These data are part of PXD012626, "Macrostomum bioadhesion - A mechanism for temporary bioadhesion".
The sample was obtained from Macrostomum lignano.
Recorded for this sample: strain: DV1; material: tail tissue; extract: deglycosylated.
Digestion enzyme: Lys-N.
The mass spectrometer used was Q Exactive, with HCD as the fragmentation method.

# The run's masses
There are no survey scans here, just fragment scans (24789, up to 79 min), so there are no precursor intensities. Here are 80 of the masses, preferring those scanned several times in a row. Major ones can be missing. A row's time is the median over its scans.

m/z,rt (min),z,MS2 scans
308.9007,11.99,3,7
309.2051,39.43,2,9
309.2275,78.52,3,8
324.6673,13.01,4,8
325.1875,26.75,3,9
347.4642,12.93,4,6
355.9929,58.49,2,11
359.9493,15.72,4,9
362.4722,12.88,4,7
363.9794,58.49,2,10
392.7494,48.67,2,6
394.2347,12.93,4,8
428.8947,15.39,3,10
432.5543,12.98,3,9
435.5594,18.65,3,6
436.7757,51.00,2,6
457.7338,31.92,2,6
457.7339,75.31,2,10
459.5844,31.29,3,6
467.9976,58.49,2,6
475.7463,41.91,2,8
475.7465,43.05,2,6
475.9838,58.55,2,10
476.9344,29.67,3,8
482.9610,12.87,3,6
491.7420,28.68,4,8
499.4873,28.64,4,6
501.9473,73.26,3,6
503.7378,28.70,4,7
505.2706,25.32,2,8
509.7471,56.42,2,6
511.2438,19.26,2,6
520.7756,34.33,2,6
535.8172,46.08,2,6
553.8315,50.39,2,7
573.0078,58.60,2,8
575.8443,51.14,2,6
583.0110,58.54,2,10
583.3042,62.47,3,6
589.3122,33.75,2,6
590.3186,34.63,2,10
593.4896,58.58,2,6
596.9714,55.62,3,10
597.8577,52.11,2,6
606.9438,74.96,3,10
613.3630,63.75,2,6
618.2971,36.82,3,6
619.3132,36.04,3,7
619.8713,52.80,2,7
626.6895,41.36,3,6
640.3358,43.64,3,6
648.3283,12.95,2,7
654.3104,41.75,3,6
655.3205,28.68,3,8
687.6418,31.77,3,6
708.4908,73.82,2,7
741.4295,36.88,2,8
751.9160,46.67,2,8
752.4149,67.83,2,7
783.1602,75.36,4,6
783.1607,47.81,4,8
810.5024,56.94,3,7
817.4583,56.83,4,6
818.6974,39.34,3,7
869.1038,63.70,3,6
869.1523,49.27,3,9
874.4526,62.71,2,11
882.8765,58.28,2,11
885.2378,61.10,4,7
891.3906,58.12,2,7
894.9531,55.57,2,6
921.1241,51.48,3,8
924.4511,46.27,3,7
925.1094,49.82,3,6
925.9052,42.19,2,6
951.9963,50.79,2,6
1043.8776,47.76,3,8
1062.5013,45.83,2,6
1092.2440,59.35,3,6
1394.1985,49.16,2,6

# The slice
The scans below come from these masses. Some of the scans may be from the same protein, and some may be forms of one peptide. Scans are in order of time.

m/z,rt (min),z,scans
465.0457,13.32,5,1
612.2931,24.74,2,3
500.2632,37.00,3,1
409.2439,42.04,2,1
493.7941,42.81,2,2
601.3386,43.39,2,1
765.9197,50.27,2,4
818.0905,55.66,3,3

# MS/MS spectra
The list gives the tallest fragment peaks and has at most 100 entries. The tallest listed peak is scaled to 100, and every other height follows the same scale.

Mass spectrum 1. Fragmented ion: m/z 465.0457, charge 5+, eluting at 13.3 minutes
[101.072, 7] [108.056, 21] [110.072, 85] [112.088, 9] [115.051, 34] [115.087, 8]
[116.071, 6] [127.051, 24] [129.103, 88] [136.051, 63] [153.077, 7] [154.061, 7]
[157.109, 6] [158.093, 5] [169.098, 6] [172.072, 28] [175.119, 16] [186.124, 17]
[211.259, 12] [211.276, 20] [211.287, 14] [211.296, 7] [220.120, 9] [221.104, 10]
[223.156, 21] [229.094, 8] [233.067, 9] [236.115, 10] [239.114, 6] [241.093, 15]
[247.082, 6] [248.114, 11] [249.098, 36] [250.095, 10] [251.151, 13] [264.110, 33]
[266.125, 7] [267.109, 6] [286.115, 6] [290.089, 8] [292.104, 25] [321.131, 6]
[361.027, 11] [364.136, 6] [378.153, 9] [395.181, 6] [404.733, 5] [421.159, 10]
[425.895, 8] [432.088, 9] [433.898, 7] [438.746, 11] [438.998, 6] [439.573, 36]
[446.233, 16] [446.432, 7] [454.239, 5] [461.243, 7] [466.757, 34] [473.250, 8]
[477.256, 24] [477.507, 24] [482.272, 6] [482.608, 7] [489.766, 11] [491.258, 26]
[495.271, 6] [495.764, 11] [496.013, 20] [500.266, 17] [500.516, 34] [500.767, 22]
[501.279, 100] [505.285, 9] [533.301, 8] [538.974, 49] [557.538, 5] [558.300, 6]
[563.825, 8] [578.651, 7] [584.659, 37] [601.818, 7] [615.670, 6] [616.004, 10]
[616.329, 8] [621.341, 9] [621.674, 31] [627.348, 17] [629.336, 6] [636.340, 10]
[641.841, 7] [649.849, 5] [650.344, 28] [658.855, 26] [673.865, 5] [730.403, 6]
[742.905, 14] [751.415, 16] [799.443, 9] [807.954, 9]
Match: none found

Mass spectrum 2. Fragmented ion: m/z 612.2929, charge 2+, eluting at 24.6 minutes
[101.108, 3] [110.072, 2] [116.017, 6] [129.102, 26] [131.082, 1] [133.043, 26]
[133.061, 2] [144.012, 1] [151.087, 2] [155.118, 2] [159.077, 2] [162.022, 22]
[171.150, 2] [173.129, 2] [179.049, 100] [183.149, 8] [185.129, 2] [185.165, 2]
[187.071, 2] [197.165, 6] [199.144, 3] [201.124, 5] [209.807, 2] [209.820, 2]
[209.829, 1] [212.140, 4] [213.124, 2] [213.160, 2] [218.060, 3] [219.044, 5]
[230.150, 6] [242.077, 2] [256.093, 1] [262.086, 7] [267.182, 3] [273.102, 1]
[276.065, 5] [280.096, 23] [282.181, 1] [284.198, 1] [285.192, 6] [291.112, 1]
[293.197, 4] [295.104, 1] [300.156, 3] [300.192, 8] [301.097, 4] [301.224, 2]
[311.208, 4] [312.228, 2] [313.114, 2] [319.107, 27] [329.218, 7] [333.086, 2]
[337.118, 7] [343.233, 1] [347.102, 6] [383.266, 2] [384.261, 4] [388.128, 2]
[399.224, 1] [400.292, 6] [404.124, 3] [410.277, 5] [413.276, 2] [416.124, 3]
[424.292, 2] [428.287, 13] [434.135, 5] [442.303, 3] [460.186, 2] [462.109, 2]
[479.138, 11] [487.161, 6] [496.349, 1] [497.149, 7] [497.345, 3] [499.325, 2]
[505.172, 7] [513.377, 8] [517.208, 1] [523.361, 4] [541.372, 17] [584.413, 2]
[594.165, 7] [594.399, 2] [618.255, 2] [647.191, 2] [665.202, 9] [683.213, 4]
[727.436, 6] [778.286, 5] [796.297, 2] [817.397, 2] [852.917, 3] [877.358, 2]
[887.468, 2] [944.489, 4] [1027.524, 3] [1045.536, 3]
Match: KTVVIADC[+57.0215]GTC[+57.0215] (99%)
From: peptidylprolyl isomerase (A0A1I8I3L9)
Peaks accounted for:
- a1, 101.108
- internal GT-CO, 131.082
- immonium C(cam), 133.043
- internal GT, 159.077
- internal VV-CO, 171.150
- internal TV-CO, 173.129
- y1, 179.049
- internal IA, 185.129
- internal VI-CO, 185.165
- internal AD, 187.071
- internal VV, 199.144
- internal TV, 201.124
- b2-H2O, 212.140
- b2-NH3, 213.124
- internal VI, 213.160
- internal C[+57.0215]G, 218.060
- b2, 230.150
- y2-H2O, 262.086
- internal DC[+57.0215], 276.065
- y2, 280.096
- internal TVV-H2O, 282.181
- internal VIA, 284.198
- internal IAD, 300.156
- internal TVV, 300.192
- a3, 301.224
- b3-H2O, 311.208
- internal VVI, 312.228
- y3-H2O, 319.107
- b3, 329.218
- internal DC[+57.0215]G, 333.086
- y3, 337.118
- internal ADC[+57.0215], 347.102
- internal VVIA, 383.266
- internal VIAD, 399.224
- a4, 400.292
- internal ADC[+57.0215]G, 404.124
- b4-H2O, 410.277
- internal TVVI, 413.276
- b4, 428.287
- internal DC[+57.0215]GT, 434.135
- internal IADC[+57.0215], 460.186
- y4-H2O, 479.138
- y4, 497.149
- a5, 513.377
- b5-H2O, 523.361
- b5, 541.372
- y5-H2O, 594.165
- b6-H2O, 594.399
- y6-H2O, 665.202
- y6, 683.213
- b7, 727.436
- y7-H2O, 778.286
- y7, 796.297
- y8-H2O, 877.358
- b8, 887.468
- b9, 944.489
- b10-H2O, 1027.524
- b10, 1045.536

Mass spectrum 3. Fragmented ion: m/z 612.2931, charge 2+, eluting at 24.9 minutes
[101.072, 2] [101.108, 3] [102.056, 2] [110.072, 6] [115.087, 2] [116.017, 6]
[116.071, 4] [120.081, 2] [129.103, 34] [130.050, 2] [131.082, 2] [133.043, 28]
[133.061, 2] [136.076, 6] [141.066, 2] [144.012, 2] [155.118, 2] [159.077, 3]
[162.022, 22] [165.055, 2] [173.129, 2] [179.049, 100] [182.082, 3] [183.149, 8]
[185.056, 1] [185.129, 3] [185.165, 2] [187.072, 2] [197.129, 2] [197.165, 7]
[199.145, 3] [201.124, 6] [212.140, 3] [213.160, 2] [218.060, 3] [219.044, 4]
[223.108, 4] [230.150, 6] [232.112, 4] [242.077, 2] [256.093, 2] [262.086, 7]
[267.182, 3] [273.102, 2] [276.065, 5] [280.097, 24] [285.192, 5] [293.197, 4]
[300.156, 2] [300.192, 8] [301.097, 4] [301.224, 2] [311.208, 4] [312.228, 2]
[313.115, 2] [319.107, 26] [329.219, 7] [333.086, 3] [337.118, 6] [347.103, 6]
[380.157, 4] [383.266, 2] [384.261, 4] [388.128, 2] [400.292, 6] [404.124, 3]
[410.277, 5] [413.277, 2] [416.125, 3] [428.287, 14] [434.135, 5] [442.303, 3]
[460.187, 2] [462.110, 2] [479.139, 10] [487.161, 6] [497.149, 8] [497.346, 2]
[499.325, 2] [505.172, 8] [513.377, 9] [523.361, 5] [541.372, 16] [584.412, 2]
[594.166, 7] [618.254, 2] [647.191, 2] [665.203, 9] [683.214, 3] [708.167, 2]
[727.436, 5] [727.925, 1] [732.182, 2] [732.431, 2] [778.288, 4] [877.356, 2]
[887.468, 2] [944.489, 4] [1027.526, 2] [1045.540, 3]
The same precursor as scan 2 and at about the same time. Recurring here: that scan's b8, b9, b10, y1, y2, y3, y4 and y6.
Match: KTVVIADC[+57.0215]GTC[+57.0215] (99%)
From: peptidylprolyl isomerase (A0A1I8I3L9)
Peaks accounted for:
- a1, 101.108
- internal GT-CO, 131.082
- immonium C(cam), 133.043
- internal GT-H2O, 141.066
- internal GT, 159.077
- internal TV-CO, 173.129
- y1, 179.049
- internal IA, 185.129
- internal VI-CO, 185.165
- internal AD, 187.072
- internal VV, 199.145
- internal TV, 201.124
- b2-H2O, 212.140
- internal VI, 213.160
- internal C[+57.0215]G, 218.060
- b2, 230.150
- y2-H2O, 262.086
- internal DC[+57.0215], 276.065
- y2, 280.097
- internal IAD, 300.156
- internal TVV, 300.192
- a3, 301.224
- b3-H2O, 311.208
- internal VVI, 312.228
- y3-H2O, 319.107
- b3, 329.219
- internal DC[+57.0215]G, 333.086
- y3, 337.118
- internal ADC[+57.0215], 347.103
- internal VVIA, 383.266
- a4, 400.292
- internal ADC[+57.0215]G, 404.124
- b4-H2O, 410.277
- internal TVVI, 413.277
- b4, 428.287
- internal DC[+57.0215]GT, 434.135
- internal IADC[+57.0215], 460.187
- y4-H2O, 479.139
- y4, 497.149
- a5, 513.377
- b5-H2O, 523.361
- b5, 541.372
- y5-H2O, 594.166
- y6-H2O, 665.203
- y6, 683.214
- b7, 727.436
- y7-H2O, 778.288
- y8-H2O, 877.356
- b8, 887.468
- b9, 944.489
- b10-H2O, 1027.526
- b10, 1045.540

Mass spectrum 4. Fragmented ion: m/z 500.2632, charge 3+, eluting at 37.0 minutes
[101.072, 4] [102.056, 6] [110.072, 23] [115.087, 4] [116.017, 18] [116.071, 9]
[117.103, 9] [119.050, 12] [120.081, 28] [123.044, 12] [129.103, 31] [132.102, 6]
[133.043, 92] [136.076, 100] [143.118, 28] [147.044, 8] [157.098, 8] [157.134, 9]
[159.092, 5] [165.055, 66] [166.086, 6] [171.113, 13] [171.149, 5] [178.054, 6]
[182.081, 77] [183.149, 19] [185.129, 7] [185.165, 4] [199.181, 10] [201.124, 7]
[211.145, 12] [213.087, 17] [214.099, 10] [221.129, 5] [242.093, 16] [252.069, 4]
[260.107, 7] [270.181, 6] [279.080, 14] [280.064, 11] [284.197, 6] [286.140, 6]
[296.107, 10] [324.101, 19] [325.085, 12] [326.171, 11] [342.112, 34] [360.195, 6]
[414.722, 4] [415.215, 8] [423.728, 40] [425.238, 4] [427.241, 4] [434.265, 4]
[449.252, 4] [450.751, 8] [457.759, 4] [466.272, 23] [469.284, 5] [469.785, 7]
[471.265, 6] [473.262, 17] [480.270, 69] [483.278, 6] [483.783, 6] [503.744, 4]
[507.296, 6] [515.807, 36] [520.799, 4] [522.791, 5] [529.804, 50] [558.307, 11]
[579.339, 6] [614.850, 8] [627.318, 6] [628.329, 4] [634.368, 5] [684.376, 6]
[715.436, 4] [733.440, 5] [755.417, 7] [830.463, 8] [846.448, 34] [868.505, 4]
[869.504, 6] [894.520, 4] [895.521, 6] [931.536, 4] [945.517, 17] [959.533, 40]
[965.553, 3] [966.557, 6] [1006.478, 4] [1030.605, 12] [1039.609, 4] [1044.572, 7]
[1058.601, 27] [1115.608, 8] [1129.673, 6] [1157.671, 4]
Match: KFRTTPDLVVC[+57.0215]Y (99%)
From: Small ribosomal subunit protein eS24 (A0A1I8GRZ2)
Peaks accounted for:
- immonium F, 120.081
- immonium C(cam), 133.043
- immonium Y, 136.076
- y1, 182.081
- y2-H2O, 324.101
- internal PDL, 326.171
- y2, 342.112
- b7-H2O²⁺, 414.722
- b7-NH3²⁺, 415.215
- b7²⁺, 423.728
- internal PDLV, 425.238
- b8-H2O²⁺, 471.265
- b8²⁺, 480.270
- b9-H2O²⁺, 520.799
- b9²⁺, 529.804
- b10²⁺, 579.339
- b5, 634.368
- b7, 846.448
- a8, 931.536
- b8, 959.533
- a9, 1030.605
- b9, 1058.601
- a10, 1129.673
- b10, 1157.671

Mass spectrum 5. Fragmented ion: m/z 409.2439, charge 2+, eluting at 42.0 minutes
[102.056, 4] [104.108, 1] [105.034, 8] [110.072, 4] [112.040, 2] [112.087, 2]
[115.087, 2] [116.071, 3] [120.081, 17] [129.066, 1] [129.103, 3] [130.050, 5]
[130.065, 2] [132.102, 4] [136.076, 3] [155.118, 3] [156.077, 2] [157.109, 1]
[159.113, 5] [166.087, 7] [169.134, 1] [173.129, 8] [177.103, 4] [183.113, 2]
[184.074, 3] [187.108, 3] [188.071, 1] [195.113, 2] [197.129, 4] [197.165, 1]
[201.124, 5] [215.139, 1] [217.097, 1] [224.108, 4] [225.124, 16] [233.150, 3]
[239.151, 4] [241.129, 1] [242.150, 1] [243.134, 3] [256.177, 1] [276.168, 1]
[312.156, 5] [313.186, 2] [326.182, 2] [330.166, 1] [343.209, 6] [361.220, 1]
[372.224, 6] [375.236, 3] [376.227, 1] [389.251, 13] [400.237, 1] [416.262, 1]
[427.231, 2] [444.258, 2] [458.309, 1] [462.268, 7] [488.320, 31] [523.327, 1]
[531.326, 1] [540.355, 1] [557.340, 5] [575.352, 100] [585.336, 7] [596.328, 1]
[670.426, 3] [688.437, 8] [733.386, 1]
Match: [+42.0106]-SLSVRTL (99%)
From: Small ribosomal subunit protein eS24 (A0A1I8GRZ2)
Peaks accounted for:
- a1, 102.056
- immonium R-NH3, 112.087
- b1, 130.050
- y1, 132.102
- internal SV-CO, 159.113
- internal LS-CO, 173.129
- internal LS-H2O, 183.113
- internal SV, 187.108
- internal LS, 201.124
- a2, 215.139
- b2-H2O, 225.124
- y2, 233.150
- b2, 243.134
- internal VR, 256.177
- b3-H2O, 312.156
- b3, 330.166
- internal SVR, 343.209
- y3-NH3, 372.224
- y3, 389.251
- p-H2O²⁺, 400.237
- internal SVRT, 444.258
- y4, 488.320
- y5-H2O, 557.340
- y5, 575.352
- b5, 585.336
- y6-H2O, 670.426
- y6, 688.437

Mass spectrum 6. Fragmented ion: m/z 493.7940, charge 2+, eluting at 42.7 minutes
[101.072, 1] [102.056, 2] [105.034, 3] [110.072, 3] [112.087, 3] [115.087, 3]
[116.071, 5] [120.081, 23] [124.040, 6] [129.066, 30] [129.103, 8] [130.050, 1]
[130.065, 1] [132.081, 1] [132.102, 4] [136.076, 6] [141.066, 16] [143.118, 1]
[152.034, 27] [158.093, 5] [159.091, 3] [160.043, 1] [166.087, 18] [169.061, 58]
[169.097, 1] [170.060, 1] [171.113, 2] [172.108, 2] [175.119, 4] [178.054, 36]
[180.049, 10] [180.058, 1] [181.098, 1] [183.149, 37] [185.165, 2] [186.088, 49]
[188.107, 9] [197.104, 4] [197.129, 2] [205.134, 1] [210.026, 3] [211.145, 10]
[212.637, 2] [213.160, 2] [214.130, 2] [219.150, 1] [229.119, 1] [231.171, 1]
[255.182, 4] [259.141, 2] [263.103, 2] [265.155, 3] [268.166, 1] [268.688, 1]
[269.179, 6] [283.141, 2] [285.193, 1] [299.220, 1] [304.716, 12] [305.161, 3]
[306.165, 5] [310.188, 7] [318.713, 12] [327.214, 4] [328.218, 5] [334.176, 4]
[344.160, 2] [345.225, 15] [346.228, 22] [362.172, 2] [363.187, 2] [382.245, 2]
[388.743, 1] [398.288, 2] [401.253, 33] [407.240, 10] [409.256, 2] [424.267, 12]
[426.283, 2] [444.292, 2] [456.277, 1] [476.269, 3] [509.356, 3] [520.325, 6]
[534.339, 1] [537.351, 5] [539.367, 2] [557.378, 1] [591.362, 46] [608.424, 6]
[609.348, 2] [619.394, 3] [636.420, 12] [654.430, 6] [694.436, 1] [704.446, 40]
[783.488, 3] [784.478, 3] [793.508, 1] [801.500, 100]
Match: GQPLGRIVF (99%)
From: peptidylprolyl isomerase (A0A1I8I3L9)
Peaks accounted for:
- immonium Q, 101.072
- immonium R-NH3, 112.087
- immonium F, 120.081
- internal LG-CO, 143.118
- a2, 158.093
- y1, 166.087
- b2-NH3, 169.061
- internal LG, 171.113
- internal PL-CO, 183.149
- internal IV-CO, 185.165
- b2, 186.088
- internal PL, 211.145
- internal IV, 213.160
- internal GR, 214.130
- y2, 265.155
- internal PLG, 268.166
- b3, 283.141
- internal LGR, 327.214
- y7²⁺, 401.253
- internal PLGR, 424.267
- internal GRIV, 426.283
- y4, 534.339
- internal PLGRI, 537.351
- y5, 591.362
- b6, 609.348
- internal PLGRIV, 636.420
- y6, 704.446
- y7-NH3, 784.478
- y7, 801.500

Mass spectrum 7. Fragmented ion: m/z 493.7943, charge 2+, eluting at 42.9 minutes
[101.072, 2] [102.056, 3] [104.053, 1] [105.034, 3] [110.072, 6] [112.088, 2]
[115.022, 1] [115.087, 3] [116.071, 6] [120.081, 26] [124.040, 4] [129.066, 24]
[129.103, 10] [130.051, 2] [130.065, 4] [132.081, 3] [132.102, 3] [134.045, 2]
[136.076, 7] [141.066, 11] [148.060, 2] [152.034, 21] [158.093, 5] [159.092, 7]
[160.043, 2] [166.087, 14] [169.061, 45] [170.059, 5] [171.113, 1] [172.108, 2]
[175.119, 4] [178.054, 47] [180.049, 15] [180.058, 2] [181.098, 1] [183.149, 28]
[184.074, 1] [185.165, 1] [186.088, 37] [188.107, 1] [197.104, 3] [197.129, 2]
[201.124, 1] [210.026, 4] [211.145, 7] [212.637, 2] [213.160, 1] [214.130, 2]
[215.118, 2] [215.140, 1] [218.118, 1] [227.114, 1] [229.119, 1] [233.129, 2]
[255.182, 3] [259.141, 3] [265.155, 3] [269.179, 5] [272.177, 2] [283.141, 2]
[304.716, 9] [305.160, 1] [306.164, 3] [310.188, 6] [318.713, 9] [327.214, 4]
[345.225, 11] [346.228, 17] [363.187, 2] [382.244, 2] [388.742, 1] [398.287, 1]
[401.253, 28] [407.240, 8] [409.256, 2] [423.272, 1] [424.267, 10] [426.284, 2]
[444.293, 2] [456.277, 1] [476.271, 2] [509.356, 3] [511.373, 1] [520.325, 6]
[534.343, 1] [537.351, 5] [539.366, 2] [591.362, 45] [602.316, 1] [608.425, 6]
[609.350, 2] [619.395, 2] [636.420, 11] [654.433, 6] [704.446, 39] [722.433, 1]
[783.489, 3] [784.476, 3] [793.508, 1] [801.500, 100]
The same precursor as scan 6 and at about the same time. Recurring here: scan 6's b6, y1, y2, y4, y5, y6, y7 and y7²⁺.
Match: GQPLGRIVF (99%)
From: peptidylprolyl isomerase (A0A1I8I3L9)
Peaks accounted for:
- immonium Q, 101.072
- immonium R-NH3, 112.088
- immonium F, 120.081
- a2, 158.093
- y1, 166.087
- b2-NH3, 169.061
- internal LG, 171.113
- internal PL-CO, 183.149
- internal IV-CO, 185.165
- b2, 186.088
- internal PL, 211.145
- internal IV, 213.160
- internal GR, 214.130
- y2, 265.155
- b3, 283.141
- internal LGR, 327.214
- y7²⁺, 401.253
- internal PLGR, 424.267
- internal GRIV, 426.284
- y4, 534.343
- internal PLGRI, 537.351
- y5, 591.362
- b6, 609.350
- internal PLGRIV, 636.420
- y6, 704.446
- b7, 722.433
- y7-NH3, 784.476
- y7, 801.500

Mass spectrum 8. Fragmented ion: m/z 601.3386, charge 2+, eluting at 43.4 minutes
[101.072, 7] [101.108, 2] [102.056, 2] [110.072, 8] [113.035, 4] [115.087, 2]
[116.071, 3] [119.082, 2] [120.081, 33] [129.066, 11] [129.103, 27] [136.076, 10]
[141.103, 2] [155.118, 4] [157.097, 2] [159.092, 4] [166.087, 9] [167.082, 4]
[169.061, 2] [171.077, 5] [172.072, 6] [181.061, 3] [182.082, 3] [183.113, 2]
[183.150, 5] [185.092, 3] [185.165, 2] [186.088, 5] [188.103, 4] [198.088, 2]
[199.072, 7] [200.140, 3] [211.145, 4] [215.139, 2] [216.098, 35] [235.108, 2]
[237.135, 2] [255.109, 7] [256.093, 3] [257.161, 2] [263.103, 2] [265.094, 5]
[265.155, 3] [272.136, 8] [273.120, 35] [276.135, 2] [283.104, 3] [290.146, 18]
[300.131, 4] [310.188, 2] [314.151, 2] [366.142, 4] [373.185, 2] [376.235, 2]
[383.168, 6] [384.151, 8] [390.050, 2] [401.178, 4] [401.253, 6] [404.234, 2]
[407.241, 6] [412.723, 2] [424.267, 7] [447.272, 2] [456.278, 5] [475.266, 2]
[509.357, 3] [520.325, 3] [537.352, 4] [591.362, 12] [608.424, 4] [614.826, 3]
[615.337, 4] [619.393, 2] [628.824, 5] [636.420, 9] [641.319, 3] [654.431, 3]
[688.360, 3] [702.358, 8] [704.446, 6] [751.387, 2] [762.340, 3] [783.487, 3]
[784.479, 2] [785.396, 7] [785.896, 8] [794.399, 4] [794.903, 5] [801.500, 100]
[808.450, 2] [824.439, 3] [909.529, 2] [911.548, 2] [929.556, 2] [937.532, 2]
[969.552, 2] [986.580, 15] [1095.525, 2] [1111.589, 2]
Against scan 7, this peptide measures about 215.09 Da heavier. The peaks in common include that scan's y1, y2, y5, y6, y7 and y7²⁺. Shifted by that mass: scan 7's b2 to 401.178 (b4 here), b6 to 824.439 (b8 here), b7 to 937.532 (b9 here).
Match: TNGQPLGRIVF (99%)
From: peptidylprolyl isomerase (A0A1I8I3L9)
Peaks accounted for:
- immonium Q, 101.072
- immonium F, 120.081
- y1, 166.087
- internal NG, 172.072
- internal PL-CO, 183.150
- internal GQ, 186.088
- a2, 188.103
- b2-H2O, 198.088
- b2-NH3, 199.072
- internal PL, 211.145
- b2, 216.098
- b3-H2O, 255.109
- b3-NH3, 256.093
- y2, 265.155
- b3, 273.120
- internal NGQ, 300.131
- a4, 373.185
- b4-H2O, 383.168
- b4-NH3, 384.151
- b4, 401.178
- y7²⁺, 401.253
- b8²⁺, 412.723
- internal PLGR, 424.267
- internal PLGRI, 537.352
- y5, 591.362
- internal PLGRIV, 636.420
- y6, 704.446
- y7-NH3, 784.479
- y7, 801.500
- b8, 824.439
- a9, 909.529
- y8, 929.556
- b9, 937.532
- y9-NH3, 969.552
- y9, 986.580

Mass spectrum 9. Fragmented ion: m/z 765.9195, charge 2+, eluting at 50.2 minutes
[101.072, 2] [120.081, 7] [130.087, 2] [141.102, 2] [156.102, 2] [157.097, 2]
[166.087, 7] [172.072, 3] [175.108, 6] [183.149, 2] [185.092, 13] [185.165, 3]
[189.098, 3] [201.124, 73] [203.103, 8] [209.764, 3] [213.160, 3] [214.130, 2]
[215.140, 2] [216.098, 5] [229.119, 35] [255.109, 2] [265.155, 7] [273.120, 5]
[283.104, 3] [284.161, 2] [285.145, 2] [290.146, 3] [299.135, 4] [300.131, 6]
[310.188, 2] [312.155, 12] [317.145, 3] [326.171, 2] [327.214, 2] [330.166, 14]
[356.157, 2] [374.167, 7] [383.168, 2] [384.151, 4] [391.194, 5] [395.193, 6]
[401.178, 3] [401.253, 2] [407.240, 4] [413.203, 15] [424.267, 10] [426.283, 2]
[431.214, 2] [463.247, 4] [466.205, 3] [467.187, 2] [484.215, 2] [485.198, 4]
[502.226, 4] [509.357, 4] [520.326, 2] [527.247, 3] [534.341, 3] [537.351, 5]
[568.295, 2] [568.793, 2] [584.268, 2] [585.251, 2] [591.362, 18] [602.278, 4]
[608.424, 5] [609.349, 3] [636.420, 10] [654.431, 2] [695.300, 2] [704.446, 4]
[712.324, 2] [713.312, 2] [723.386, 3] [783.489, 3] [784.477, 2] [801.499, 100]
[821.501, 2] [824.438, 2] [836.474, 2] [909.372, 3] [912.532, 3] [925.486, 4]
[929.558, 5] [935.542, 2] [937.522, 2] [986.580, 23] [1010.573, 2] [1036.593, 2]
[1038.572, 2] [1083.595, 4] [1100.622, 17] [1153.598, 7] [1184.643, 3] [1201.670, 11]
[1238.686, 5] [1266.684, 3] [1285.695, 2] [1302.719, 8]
Against scan 8, this peptide measures about 329.16 Da heavier. The peaks in common include that scan's y1, y2, y5, y6, y7, y7²⁺, y8 and y9. Shifted by that mass: scan 8's b3 to 602.278 (b6 here), b8 to 1153.598 (b11 here), b9 to 1266.684 (b12 here).
Match: DITTNGQPLGRIVF (99%)
From: peptidylprolyl isomerase (A0A1I8I3L9)
Peaks accounted for:
- immonium Q, 101.072
- immonium F, 120.081
- y1, 166.087
- internal NG, 172.072
- internal TT-CO, 175.108
- internal TT-H2O, 185.092
- internal IV-CO, 185.165
- a2, 201.124
- internal TT, 203.103
- internal IV, 213.160
- internal GR, 214.130
- internal IT, 215.140
- internal TN, 216.098
- b2, 229.119
- internal TNG-H2O, 255.109
- y2, 265.155
- internal TNG, 273.120
- internal TTN-H2O, 299.135
- internal NGQ, 300.131
- b3-H2O, 312.155
- internal TTN, 317.145
- internal LGR, 327.214
- b3, 330.166
- internal TTNG, 374.167
- internal TNGQ, 401.178
- y7²⁺, 401.253
- b4-H2O, 413.203
- internal PLGR, 424.267
- internal GRIV, 426.283
- b4, 431.214
- b5-H2O, 527.247
- y4, 534.341
- internal PLGRI, 537.351
- b11-H2O²⁺, 568.295
- b11-NH3²⁺, 568.793
- b6-H2O, 584.268
- b6-NH3, 585.251
- y5, 591.362
- b6, 602.278
- internal PLGRIV, 636.420
- y6, 704.446
- b7-H2O, 712.324
- b7-NH3, 713.312
- y7-NH3, 784.477
- y7, 801.499
- y8-NH3, 912.532
- y8, 929.558
- y9, 986.580
- y10-NH3, 1083.595
- y10, 1100.622
- b11, 1153.598
- y11-NH3, 1184.643
- y11, 1201.670
- a12, 1238.686
- b12, 1266.684
- y12-NH3, 1285.695
- y12, 1302.719

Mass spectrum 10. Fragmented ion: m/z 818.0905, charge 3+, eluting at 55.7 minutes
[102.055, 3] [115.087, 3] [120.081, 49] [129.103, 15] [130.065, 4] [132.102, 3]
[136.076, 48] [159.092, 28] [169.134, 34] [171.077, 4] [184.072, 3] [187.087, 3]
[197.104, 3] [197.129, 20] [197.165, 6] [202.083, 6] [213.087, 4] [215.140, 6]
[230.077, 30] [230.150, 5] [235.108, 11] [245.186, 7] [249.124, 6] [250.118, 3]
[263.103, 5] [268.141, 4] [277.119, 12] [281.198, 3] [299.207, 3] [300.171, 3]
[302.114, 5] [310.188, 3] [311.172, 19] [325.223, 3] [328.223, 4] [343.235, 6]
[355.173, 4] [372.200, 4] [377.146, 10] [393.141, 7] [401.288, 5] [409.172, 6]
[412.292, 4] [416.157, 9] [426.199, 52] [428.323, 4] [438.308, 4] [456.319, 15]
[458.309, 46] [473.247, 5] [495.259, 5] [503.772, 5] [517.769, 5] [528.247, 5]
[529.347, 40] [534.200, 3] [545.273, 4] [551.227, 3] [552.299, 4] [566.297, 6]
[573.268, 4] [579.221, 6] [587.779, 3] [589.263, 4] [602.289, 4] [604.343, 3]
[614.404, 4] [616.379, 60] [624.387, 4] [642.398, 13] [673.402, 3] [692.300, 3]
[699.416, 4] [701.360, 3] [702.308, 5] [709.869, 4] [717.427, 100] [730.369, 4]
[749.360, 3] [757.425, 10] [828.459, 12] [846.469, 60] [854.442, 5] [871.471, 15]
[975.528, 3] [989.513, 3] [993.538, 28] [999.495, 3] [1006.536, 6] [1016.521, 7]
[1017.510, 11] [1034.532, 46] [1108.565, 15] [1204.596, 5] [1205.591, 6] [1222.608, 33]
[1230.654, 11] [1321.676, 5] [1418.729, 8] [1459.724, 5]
Match: no confident match

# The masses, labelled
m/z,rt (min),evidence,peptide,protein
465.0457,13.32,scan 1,not assigned,-
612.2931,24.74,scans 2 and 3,KTVVIADC[+57.0215]GTC[+57.0215],peptidylprolyl isomerase (A0A1I8I3L9)
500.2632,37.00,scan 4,KFRTTPDLVVC[+57.0215]Y,Small ribosomal subunit protein eS24 (A0A1I8GRZ2)
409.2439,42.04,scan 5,[+42.0106]-SLSVRTL,Small ribosomal subunit protein eS24 (A0A1I8GRZ2)
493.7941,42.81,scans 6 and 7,GQPLGRIVF,peptidylprolyl isomerase (A0A1I8I3L9)
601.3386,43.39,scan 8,TNGQPLGRIVF,peptidylprolyl isomerase (A0A1I8I3L9)
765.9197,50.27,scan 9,DITTNGQPLGRIVF,peptidylprolyl isomerase (A0A1I8I3L9)
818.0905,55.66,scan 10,not assigned,-

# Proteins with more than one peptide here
- Scans 2, 3, 6, 7, 8 and 9: 4 peptides of peptidylprolyl isomerase (A0A1I8I3L9). These scans cover residues 168-181 and 320-330 of its 330 residues.
- Scans 4 and 5: 2 peptides of Small ribosomal subunit protein eS24 (A0A1I8GRZ2). These scans cover residues 2-8 and 46-57 of its 199 residues.